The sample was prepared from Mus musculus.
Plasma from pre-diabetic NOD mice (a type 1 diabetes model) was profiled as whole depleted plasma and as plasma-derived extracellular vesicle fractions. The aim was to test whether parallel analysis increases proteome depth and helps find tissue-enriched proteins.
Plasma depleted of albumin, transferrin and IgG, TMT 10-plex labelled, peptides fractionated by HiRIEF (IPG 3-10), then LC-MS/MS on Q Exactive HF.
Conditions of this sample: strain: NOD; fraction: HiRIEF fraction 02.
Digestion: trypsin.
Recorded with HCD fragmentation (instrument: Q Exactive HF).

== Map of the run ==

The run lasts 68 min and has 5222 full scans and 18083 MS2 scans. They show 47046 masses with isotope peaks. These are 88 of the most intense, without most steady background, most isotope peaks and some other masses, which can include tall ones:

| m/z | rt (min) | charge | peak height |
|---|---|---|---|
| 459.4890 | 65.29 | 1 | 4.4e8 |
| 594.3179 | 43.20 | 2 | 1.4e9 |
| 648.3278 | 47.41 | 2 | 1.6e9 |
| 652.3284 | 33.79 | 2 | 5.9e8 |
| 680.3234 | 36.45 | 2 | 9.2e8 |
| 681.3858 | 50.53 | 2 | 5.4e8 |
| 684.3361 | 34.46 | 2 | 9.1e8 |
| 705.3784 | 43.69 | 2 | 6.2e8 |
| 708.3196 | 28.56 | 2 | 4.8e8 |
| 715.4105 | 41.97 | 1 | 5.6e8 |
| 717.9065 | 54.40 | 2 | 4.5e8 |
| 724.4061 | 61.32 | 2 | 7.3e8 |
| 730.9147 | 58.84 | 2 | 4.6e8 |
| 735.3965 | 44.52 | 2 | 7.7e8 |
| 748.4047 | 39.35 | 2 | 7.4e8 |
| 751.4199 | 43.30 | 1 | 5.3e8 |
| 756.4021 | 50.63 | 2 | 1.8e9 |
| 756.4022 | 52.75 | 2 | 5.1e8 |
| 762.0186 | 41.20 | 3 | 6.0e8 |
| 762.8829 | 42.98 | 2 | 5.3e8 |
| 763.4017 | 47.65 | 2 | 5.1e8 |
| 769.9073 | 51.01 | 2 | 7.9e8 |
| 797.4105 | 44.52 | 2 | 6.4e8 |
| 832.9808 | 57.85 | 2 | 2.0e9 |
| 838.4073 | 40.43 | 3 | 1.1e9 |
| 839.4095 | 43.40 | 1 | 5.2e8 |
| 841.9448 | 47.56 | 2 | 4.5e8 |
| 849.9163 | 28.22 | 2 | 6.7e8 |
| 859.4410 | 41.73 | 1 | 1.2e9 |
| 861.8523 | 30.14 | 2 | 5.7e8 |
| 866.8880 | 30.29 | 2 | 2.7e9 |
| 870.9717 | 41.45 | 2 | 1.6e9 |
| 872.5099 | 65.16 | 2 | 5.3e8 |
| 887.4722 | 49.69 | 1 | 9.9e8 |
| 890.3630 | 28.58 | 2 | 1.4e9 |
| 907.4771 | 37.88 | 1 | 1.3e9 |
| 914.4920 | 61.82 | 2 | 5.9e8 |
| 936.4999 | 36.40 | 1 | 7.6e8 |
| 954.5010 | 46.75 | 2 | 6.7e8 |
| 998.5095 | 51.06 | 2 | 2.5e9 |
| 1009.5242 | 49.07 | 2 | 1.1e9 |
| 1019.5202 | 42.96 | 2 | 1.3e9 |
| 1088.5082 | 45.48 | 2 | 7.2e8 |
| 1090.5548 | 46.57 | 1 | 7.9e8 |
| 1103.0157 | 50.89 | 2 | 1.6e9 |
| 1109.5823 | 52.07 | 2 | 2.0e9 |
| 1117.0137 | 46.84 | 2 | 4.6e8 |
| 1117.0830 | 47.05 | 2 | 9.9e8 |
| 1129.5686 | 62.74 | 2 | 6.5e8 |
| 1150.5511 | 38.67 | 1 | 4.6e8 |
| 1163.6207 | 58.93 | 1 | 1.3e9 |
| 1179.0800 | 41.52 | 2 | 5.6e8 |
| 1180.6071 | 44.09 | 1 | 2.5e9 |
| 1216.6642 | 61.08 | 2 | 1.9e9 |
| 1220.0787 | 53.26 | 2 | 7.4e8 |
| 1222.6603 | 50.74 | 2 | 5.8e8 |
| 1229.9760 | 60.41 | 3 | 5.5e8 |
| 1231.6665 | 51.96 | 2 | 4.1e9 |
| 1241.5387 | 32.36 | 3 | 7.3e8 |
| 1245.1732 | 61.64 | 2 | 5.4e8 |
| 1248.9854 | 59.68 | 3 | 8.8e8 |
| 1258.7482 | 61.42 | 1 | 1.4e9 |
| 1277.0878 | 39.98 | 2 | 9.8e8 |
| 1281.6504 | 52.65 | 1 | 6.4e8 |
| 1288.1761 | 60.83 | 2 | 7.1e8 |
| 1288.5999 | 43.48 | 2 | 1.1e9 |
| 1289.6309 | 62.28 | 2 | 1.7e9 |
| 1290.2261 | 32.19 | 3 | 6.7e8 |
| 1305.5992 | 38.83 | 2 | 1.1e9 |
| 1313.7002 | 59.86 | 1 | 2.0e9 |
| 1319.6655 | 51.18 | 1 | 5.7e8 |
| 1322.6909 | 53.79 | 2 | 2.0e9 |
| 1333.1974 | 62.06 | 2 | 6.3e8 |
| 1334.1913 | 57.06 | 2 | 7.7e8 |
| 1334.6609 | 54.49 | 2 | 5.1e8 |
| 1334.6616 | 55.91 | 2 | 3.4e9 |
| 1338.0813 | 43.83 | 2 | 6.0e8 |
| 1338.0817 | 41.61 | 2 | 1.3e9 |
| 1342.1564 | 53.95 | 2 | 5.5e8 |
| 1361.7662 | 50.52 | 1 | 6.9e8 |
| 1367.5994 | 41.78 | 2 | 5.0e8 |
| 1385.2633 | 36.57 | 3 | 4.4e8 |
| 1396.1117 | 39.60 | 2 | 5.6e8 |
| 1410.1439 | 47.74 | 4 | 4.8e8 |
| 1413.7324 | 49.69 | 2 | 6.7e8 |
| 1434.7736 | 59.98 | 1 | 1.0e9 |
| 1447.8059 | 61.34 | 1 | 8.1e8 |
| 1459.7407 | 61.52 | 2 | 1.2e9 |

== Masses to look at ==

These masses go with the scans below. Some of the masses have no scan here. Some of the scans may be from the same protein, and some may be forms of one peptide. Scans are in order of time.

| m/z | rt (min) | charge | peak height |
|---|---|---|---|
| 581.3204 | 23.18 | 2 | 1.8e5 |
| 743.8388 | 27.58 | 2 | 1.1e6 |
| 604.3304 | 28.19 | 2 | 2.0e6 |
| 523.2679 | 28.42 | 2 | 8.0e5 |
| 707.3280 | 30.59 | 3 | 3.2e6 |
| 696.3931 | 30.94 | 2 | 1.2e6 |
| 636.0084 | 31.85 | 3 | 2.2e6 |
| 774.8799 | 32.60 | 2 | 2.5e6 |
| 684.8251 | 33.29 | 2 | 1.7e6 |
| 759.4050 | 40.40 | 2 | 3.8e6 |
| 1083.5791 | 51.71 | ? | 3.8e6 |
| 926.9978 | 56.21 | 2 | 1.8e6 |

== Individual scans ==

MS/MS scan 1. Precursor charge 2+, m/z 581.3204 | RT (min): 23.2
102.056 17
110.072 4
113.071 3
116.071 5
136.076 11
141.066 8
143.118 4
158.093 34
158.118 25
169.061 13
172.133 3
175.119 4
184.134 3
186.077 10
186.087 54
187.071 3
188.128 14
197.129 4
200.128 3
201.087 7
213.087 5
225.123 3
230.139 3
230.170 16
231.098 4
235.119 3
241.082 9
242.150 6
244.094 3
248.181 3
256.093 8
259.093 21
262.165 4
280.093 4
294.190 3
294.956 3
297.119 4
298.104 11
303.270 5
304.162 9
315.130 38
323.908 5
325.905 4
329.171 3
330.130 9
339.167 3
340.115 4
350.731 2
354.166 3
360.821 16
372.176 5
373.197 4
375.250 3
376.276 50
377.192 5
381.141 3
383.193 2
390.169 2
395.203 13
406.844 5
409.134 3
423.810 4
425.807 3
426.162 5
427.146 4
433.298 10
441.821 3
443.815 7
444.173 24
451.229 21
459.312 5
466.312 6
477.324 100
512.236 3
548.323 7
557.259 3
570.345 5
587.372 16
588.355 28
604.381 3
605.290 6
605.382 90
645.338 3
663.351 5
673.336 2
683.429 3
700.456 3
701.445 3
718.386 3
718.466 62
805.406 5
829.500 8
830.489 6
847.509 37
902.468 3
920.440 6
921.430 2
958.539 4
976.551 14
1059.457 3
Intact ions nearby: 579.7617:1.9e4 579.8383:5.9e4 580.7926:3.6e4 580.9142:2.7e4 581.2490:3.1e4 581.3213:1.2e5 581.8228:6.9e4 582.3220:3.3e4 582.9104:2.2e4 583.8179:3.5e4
Rank 1: NAEELQTK[TMT6plex]
Probability: 99%
Protein: Apolipoprotein A-IV (Apoa4, P06728)
Fragment annotation:
102.056 → immonium E
158.093 → a2
169.061 → b2-NH3
186.087 → b2
201.087 → internal AE
230.170 → intact tag
231.098 → internal EE-CO
241.082 → internal EE-H2O
242.150 → internal LQ
259.093 → internal EE
297.119 → b3-H2O
298.104 → b3-NH3
315.130 → b3
330.130 → internal AEE
350.731 → y4-H2O++
354.166 → internal EEL-H2O
372.176 → internal EEL
376.276 → y1
426.162 → b4-H2O
427.146 → b4-NH3
444.173 → b4
459.312 → y2-H2O
477.324 → y2
557.259 → b5
587.372 → y3-H2O
588.355 → y3-NH3
605.382 → y3
700.456 → y4-H2O
701.445 → y4-NH3
718.466 → y4
829.500 → y5-H2O
830.489 → y5-NH3
847.509 → y5
958.539 → y6-H2O
976.551 → y6

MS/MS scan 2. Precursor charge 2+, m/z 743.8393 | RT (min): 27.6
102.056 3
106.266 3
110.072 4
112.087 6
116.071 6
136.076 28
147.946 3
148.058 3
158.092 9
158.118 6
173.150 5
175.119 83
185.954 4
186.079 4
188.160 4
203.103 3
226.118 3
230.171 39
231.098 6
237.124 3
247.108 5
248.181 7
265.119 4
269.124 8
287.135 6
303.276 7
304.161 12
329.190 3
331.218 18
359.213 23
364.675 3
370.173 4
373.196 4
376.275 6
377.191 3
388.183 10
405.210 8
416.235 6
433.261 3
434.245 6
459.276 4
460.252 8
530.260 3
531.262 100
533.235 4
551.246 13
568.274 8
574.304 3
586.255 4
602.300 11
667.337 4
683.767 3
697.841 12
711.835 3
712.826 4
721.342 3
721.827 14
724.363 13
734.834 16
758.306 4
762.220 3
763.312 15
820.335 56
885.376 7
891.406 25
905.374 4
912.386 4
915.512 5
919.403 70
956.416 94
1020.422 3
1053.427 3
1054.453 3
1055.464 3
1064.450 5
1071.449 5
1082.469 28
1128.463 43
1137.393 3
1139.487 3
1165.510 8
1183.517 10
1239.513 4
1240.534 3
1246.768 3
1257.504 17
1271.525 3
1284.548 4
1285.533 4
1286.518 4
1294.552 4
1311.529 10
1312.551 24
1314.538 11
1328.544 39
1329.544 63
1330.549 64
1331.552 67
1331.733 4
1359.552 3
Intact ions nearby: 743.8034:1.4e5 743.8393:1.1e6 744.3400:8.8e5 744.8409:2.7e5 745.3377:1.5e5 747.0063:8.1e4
Rank 1: unidentified

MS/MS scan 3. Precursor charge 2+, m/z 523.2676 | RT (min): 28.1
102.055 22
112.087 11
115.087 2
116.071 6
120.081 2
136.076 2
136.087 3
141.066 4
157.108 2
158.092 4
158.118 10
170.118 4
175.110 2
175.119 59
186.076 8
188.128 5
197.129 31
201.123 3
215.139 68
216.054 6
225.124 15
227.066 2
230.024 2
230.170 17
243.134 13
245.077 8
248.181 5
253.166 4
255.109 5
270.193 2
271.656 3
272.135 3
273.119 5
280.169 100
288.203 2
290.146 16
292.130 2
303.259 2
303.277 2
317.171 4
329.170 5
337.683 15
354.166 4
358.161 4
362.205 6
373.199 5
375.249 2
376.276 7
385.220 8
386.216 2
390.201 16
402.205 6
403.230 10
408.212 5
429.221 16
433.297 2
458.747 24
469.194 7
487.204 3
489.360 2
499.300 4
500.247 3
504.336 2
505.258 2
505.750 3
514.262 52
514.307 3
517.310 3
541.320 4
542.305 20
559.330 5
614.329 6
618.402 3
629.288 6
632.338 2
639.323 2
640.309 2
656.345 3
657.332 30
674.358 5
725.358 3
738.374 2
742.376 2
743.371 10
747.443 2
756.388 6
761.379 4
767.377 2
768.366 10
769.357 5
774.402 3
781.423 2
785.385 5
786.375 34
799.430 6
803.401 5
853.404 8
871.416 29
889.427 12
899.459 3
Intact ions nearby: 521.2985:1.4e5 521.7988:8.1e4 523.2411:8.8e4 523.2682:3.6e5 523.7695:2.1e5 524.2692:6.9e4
Rank 1: ELEDLRDR
Probability: 99%
Protein: Apolipoprotein A-IV (Apoa4, P06728)
Fragment annotation:
102.055 → a1
112.087 → immonium R-NH3
157.108 → y1-H2O
158.092 → y1-NH3
175.119 → y1
215.139 → a2
225.124 → b2-H2O
227.066 → internal ED-H2O
243.134 → b2
245.077 → internal ED
270.193 → internal LR
271.656 → y4-NH3++
272.135 → y2-H2O
273.119 → y2-NH3
280.169 → y4++
290.146 → y2
329.170 → y5-NH3++
337.683 → y5++
354.166 → b3-H2O
358.161 → internal LED
385.220 → internal DLR
402.205 → y6++
429.221 → y3-NH3
458.747 → y7++
469.194 → b4-H2O
487.204 → b4
500.247 → internal DLRD
514.262 → precursor-H2O++
541.320 → y4-H2O
542.305 → y4-NH3
559.330 → y4
656.345 → y5-H2O
657.332 → y5-NH3
674.358 → y5
738.374 → b6-H2O
756.388 → b6
785.385 → y6-H2O
786.375 → y6-NH3
803.401 → y6
853.404 → b7-H2O
871.416 → b7
899.459 → y7-NH3

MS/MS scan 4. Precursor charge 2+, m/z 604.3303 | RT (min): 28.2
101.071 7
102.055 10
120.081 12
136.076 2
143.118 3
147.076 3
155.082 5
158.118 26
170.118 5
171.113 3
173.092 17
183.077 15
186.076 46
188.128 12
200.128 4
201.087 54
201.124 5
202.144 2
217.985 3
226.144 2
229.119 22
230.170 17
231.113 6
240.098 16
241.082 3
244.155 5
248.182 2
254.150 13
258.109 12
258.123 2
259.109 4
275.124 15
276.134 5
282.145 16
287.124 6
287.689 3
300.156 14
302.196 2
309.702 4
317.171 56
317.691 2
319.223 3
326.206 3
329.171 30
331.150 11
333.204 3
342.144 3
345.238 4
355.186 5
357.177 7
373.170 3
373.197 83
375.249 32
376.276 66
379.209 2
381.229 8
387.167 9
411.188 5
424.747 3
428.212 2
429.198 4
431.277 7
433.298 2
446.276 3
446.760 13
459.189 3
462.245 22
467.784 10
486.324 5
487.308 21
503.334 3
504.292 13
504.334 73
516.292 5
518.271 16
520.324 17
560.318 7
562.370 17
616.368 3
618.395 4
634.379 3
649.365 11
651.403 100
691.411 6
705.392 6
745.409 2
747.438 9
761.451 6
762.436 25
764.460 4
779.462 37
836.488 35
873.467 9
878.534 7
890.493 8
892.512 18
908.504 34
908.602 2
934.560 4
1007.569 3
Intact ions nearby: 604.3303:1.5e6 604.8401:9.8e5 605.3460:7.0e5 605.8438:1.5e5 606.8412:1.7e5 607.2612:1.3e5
Rank 1: EAVEQFQK[TMT6plex]
Probability: 99%
Protein: Apolipoprotein A-IV (Apoa4, P06728)
Fragment annotation:
101.071 → immonium Q
102.055 → a1
120.081 → immonium F
143.118 → internal AV-CO
171.113 → internal AV
173.092 → a2
183.077 → b2-H2O
201.087 → b2
201.124 → internal VE-CO
229.119 → internal VE
230.170 → intact tag
240.098 → internal EQ-H2O
258.109 → internal EQ
276.134 → internal QF
282.145 → b3-H2O
300.156 → b3
357.177 → internal VEQ
376.276 → y1
411.188 → b4-H2O
428.212 → internal AVEQ
429.198 → b4
486.324 → y2-H2O
487.308 → y2-NH3
504.292 → y6++
504.334 → y2
634.379 → y3-NH3
651.403 → y3
761.451 → y4-H2O
762.436 → y4-NH3
779.462 → y4
890.493 → y5-H2O
908.504 → y5
1007.569 → y6

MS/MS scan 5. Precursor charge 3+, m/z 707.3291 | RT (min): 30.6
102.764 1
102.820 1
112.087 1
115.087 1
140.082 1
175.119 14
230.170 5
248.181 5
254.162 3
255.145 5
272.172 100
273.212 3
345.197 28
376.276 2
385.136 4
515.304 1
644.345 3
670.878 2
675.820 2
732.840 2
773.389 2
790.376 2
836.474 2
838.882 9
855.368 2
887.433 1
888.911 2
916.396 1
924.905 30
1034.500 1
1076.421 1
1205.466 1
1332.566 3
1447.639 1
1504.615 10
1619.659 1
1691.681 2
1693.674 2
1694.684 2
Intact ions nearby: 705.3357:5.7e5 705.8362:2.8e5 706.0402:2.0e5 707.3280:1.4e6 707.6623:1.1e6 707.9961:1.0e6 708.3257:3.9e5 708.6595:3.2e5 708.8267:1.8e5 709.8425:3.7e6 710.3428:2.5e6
Rank 1: [TMT6plex]-N[Deamidated]GLEENFC[Carbamidomethyl]RNPDGDPR
Probability: 99%
Protein: Hepatocyte growth factor-like protein (Mst1, P26928)
Fragment annotation:
112.087 → immonium R-NH3
175.119 → y1
230.170 → intact tag
254.162 → y2-H2O
255.145 → y2-NH3
272.172 → y2
345.197 → b1
385.136 → internal PDGD
515.304 → b3
644.345 → b4
675.820 → b9++
732.840 → b10++
773.389 → b5
838.882 → b12++
887.433 → b6
916.396 → b14-NH3++
924.905 → b14++
1034.500 → b7
1447.639 → b10-NH3

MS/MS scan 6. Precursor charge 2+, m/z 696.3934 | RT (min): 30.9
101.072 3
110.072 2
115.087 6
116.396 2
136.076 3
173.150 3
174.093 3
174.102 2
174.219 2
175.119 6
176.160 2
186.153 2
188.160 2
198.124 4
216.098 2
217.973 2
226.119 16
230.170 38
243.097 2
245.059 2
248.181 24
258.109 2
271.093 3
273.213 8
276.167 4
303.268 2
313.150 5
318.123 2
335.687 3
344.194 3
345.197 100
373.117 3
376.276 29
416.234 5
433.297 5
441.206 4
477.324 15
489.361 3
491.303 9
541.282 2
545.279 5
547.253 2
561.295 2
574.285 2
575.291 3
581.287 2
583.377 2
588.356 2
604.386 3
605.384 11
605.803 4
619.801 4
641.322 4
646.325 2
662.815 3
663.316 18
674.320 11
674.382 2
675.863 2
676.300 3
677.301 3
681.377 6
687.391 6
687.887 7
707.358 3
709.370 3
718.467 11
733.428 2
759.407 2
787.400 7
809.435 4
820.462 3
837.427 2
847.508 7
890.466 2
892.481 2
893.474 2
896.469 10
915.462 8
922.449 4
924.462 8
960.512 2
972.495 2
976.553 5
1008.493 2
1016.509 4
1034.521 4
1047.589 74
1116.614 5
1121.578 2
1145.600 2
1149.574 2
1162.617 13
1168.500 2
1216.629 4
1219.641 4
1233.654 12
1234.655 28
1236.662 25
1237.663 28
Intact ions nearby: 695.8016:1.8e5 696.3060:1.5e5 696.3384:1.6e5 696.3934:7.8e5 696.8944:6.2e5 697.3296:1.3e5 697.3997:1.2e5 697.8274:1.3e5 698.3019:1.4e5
Relative to scan 1, the neutral mass is about 230.15 Da heavier. The peaks in common include that scan's y1, y2, y3, y4, y5 and y6. Moved by the same mass: scan 1's b2 to 416.234, b3 to 545.279, b4 to 674.320, b5 to 787.400.
Rank 1: [TMT6plex]-N[Deamidated]AEELQTK[TMT6plex]
Probability: 99%
Protein: Apolipoprotein A-IV (Apoa4, P06728)
Fragment annotation:
101.072 → immonium Q
230.170 → intact tag
345.197 → b1
376.276 → y1
416.234 → b2
477.324 → y2
545.279 → b3
588.356 → y3-NH3
605.384 → y3
646.325 → a4
674.320 → b4
687.391 → precursor-H2O++
687.887 → precursor-NH3++
718.467 → y4
759.407 → a5
787.400 → b5
847.508 → y5
915.462 → b6
976.553 → y6
1016.509 → b7
1047.589 → y7

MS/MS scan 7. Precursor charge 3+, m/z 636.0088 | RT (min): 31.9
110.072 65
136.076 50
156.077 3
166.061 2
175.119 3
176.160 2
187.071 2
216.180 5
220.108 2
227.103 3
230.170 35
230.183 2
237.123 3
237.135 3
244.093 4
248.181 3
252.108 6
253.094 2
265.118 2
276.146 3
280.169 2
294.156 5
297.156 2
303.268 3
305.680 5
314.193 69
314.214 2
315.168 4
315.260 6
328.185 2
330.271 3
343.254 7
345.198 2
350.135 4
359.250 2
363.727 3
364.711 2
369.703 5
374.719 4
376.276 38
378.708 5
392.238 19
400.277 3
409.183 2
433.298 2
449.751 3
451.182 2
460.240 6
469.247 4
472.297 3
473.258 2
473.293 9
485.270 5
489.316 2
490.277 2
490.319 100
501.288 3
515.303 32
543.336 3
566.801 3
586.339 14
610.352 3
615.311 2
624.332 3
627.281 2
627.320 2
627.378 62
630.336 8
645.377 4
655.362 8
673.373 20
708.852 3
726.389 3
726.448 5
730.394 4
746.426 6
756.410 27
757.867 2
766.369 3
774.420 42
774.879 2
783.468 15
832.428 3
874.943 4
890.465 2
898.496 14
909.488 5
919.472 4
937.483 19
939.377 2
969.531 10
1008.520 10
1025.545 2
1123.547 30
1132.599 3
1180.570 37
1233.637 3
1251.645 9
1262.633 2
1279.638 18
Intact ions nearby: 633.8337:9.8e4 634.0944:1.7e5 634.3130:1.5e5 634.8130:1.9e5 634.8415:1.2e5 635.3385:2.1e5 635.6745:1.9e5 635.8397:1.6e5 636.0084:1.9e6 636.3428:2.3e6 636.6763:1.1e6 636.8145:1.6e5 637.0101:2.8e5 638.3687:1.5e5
Rank 1: [TMT6plex]-LGDASTYADGVHNK[TMT6plex]
Probability: 99%
Protein: Apolipoprotein A-IV (Apoa4, P06728)
Fragment annotation:
110.072 → immonium H
136.076 → immonium Y
187.071 → internal DA
230.170 → intact tag
237.123 → internal TY-CO
237.135 → internal VH
244.093 → internal GDA
252.108 → internal HN
265.118 → internal TY
294.156 → internal GVH
305.680 → y3-NH3++
314.193 → y3++
315.260 → a1
343.254 → b1
350.135 → internal YAD
359.250 → y1-NH3
363.727 → y4++
376.276 → y1
392.238 → y5++
400.277 → b2
409.183 → internal DGVH
449.751 → y6++
451.182 → internal TYAD
473.293 → y2-NH3
485.270 → y7++
490.319 → y2
515.303 → b3
566.801 → y8++
586.339 → b4
610.352 → y3-NH3
627.378 → y3
630.336 → precursor-NH3+++
645.377 → a5
655.362 → b5-H2O
673.373 → b5
708.852 → b12++
726.448 → y4
746.426 → a6
756.410 → b6-H2O
774.420 → b6
783.468 → y5
898.496 → y6
909.488 → a7
919.472 → b7-H2O
937.483 → b7
969.531 → y7
1008.520 → b8
1123.547 → b9
1132.599 → y8
1180.570 → b10
1233.637 → y9
1251.645 → a11
1279.638 → b11

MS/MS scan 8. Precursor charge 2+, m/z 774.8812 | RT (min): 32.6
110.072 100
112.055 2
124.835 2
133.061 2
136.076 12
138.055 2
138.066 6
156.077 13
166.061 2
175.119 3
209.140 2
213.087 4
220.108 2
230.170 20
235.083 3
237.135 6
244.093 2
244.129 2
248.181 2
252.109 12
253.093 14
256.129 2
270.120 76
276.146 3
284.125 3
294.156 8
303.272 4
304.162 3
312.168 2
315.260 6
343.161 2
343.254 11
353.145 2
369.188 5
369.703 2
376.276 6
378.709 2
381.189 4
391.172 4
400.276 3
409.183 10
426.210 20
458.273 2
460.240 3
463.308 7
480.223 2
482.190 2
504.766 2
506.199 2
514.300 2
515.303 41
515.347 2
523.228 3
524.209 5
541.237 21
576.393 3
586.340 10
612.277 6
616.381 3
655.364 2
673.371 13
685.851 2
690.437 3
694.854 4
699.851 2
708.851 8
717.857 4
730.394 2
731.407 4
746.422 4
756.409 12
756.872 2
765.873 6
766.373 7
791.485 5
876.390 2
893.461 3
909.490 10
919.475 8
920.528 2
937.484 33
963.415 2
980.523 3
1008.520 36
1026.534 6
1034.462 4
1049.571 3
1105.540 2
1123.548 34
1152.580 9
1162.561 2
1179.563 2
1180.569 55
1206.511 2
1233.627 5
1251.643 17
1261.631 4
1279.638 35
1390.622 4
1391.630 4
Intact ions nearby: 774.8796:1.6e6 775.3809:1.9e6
Relative to scan 7, this peptide measures about 357.26 Da lighter. Shared peaks include scan 7's b4, b5, b7, b8, b9, b10, b11 and b12++. Shifted by that mass: scan 7's y2 to 133.061 (y1 here), y3 to 270.120 (y2 here), y4 to 369.188 (y3 here), y5 to 426.210 (y4 here), y6 to 541.237 (y5 here).
Rank 1: [TMT6plex]-LGDASTYADGVHN
Probability: 99%
Protein: Apolipoprotein A-IV (Apoa4, P06728)
Fragment annotation:
110.072 → immonium H
133.061 → y1
136.076 → immonium Y
209.140 → internal VH-CO
230.170 → intact tag
237.135 → internal VH
244.093 → internal GDA
252.109 → y2-H2O
253.093 → y2-NH3
270.120 → y2
294.156 → internal GVH
315.260 → a1
343.161 → internal ADGV
343.254 → b1
369.188 → y3
400.276 → b2
409.183 → y4-NH3
426.210 → y4
515.303 → b3
523.228 → y5-H2O
524.209 → y5-NH3
541.237 → y5
586.340 → b4
612.277 → y6
655.364 → b5-H2O
673.371 → b5
699.851 → b12-H2O++
708.851 → b12++
756.409 → b6-H2O
765.873 → precursor-H2O++
766.373 → precursor-NH3++
876.390 → y8
909.490 → a7
919.475 → b7-H2O
937.484 → b7
963.415 → y9
980.523 → a8
1008.520 → b8
1034.462 → y10
1105.540 → b9-H2O
1123.548 → b9
1152.580 → a10
1162.561 → b10-H2O
1180.569 → b10
1206.511 → y12
1251.643 → a11
1261.631 → b11-H2O
1279.638 → b11

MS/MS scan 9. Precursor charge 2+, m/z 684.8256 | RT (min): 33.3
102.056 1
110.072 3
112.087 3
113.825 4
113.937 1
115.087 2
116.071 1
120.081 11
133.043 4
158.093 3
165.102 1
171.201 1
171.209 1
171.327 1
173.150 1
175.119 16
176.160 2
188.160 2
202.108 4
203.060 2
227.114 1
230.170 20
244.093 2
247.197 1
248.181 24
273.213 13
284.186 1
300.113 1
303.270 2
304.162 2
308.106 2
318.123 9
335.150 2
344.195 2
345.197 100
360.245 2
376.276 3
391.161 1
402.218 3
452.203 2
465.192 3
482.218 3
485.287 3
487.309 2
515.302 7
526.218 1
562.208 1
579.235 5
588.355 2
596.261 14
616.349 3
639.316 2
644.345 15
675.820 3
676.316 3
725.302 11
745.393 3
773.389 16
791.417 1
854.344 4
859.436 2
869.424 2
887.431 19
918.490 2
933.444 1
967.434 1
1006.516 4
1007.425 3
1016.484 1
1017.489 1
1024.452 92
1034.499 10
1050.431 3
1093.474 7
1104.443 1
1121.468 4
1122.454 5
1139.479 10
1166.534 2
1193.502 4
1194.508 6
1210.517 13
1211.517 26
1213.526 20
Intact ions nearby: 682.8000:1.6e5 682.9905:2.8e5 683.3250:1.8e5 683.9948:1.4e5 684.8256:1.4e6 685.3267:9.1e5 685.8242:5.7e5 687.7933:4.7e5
Compared with scan 5, this peptide measures about 751.33 Da lighter. The peaks in common include scan 5's b1, b3, b4, b5, b6, b7 and y1.
Rank 1: [TMT6plex]-N[Deamidated]GLEENFC[Carbamidomethyl]R
Probability: 99%
Protein: Hepatocyte growth factor-like protein (Mst1, P26928)
Fragment annotation:
102.056 → immonium E
112.087 → immonium R-NH3
120.081 → immonium F
133.043 → immonium C(cam)
158.093 → y1-NH3
175.119 → y1
230.170 → intact tag
244.093 → internal EN
308.106 → internal FC[Carbamidomethyl]
318.123 → y2-NH3
335.150 → y2
345.197 → b1
391.161 → internal ENF
402.218 → b2
465.192 → y3-NH3
482.218 → y3
487.309 → a3
515.302 → b3
579.235 → y4-NH3
596.261 → y4
616.349 → a4
644.345 → b4
675.820 → precursor-H2O++
676.316 → precursor-NH3++
725.302 → y5
745.393 → a5
773.389 → b5
854.344 → y6
859.436 → a6
869.424 → b6-H2O
887.431 → b6
967.434 → y7
1007.425 → y8-NH3
1016.484 → b7-H2O
1017.489 → b7-H2O 13C
1024.452 → y8
1034.499 → b7

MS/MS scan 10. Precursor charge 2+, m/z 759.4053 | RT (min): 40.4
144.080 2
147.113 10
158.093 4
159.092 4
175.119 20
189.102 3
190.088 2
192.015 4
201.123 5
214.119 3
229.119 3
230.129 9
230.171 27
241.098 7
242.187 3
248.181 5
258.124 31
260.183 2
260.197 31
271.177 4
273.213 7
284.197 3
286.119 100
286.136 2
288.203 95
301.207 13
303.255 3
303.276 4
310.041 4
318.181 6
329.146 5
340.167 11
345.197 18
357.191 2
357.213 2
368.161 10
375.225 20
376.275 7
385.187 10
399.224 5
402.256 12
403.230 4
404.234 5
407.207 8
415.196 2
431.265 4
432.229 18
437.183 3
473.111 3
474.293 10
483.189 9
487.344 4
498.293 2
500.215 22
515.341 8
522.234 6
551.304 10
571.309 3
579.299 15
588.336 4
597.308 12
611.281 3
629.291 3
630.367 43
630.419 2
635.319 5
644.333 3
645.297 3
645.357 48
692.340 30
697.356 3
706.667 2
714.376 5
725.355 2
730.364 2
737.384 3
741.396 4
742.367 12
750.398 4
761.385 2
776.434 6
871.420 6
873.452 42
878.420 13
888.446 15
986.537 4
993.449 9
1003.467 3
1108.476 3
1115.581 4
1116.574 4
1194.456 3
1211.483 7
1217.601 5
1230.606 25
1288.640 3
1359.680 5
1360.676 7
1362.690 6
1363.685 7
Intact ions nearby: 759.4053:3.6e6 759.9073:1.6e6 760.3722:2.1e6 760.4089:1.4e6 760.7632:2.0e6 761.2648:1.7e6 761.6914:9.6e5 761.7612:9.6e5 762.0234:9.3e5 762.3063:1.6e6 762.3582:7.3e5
Rank 1: [TMT6plex]-ATIDQN[Deamidated]LEDLR
Probability: 98%
Protein: Apolipoprotein A-IV (Apoa4, P06728)
Fragment annotation:
158.093 → y1-NH3
175.119 → y1
230.171 → intact tag
271.177 → y2-NH3
273.213 → a1
288.203 → y2
301.207 → b1
402.256 → b2
403.230 → y3
487.344 → a3
515.341 → b3
630.367 → b4
645.357 → y5
741.396 → b5-NH3
742.367 → y6-H2O
750.398 → precursor-H2O++
871.420 → y7-NH3
873.452 → b6
888.446 → y7
986.537 → b7
1003.467 → y8
1115.581 → b8
1217.601 → y10
1230.606 → b9

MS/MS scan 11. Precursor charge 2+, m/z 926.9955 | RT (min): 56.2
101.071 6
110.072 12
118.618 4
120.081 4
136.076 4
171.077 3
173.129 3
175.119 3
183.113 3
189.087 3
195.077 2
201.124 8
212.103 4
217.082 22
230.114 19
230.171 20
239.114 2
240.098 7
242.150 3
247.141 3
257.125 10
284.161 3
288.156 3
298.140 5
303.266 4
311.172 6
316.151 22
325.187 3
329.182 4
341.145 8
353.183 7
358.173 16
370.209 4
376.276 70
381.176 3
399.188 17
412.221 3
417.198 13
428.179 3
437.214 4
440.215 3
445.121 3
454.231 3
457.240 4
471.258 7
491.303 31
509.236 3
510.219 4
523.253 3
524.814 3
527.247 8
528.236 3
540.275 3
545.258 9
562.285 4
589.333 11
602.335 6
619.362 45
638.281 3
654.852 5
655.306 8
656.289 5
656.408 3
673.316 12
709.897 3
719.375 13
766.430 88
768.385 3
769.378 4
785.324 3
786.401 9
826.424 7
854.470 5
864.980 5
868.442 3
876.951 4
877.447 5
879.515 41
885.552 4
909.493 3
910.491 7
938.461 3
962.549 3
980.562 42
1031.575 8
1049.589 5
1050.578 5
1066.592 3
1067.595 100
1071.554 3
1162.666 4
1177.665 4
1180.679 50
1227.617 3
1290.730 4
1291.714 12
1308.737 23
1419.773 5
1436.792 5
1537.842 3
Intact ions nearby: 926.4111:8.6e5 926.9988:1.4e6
Rank 1: TDVTQQLSTLFQDK[TMT6plex]
Probability: 99%
Protein: Apolipoprotein A-IV (Apoa4, P06728)
Fragment annotation:
101.071 → immonium Q
120.081 → immonium F
173.129 → internal VT-CO
183.113 → internal VT-H2O
189.087 → a2
201.124 → internal VT
212.103 → internal TQ-H2O
217.082 → b2
230.114 → internal TQ
230.171 → intact tag
242.150 → internal QL
257.125 → internal QQ
288.156 → a3
298.140 → b3-H2O
311.172 → internal VTQ-H2O
316.151 → b3
329.182 → internal VTQ
358.173 → internal TQQ
370.209 → internal QQL
376.276 → y1
399.188 → b4-H2O
417.198 → b4
457.240 → internal VTQQ
471.258 → internal TQQL
491.303 → y2
527.247 → b5-H2O
528.236 → b5-NH3
545.258 → b5
602.335 → y3-NH3
619.362 → y3
655.306 → b6-H2O
656.289 → b6-NH3
673.316 → b6
709.897 → y10-H2O++
766.430 → y4
768.385 → b7-H2O
769.378 → b7-NH3
786.401 → b7
879.515 → y5
962.549 → y6-H2O
980.562 → y6
1049.589 → y7-H2O
1050.578 → y7-NH3
1067.595 → y7
1162.666 → y8-H2O
1180.679 → y8
1290.730 → y9-H2O
1291.714 → y9-NH3
1308.737 → y9
1419.773 → y10-NH3
1436.792 → y10
1537.842 → y11

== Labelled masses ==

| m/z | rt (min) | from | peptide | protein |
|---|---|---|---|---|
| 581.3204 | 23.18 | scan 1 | NAEELQTK[TMT6plex] | Apoa4 |
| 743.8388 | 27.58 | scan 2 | not assigned | - |
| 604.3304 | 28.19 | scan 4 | EAVEQFQK[TMT6plex] | Apoa4 |
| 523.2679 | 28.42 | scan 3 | ELEDLRDR | Apoa4 |
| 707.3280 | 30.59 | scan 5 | [TMT6plex]-N[Deamidated]GLEENFC[Carbamidomethyl]RNPDGDPR | Mst1 |
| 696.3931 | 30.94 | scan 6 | [TMT6plex]-N[Deamidated]AEELQTK[TMT6plex] | Apoa4 |
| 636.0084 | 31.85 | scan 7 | [TMT6plex]-LGDASTYADGVHNK[TMT6plex] | Apoa4 |
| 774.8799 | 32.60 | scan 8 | [TMT6plex]-LGDASTYADGVHN | Apoa4 |
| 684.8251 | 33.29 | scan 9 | [TMT6plex]-N[Deamidated]GLEENFC[Carbamidomethyl]R | Mst1 |
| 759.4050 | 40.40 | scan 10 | [TMT6plex]-ATIDQN[Deamidated]LEDLR | Apoa4 |
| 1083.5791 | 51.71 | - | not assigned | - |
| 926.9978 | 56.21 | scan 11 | TDVTQQLSTLFQDK[TMT6plex] | Apoa4 |

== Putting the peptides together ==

- Scans 1, 3, 4, 6, 7, 8, 10 and 11: 7 peptides of Apolipoprotein A-IV (Apoa4, P06728). These scans cover residues 44-79, 105-112, 210-220 and 248-255 of its 395 residues.
- Scans 5 and 9: 2 peptides of Hepatocyte growth factor-like protein (Mst1, P26928). These scans cover residues 150-165 of its 716 residues.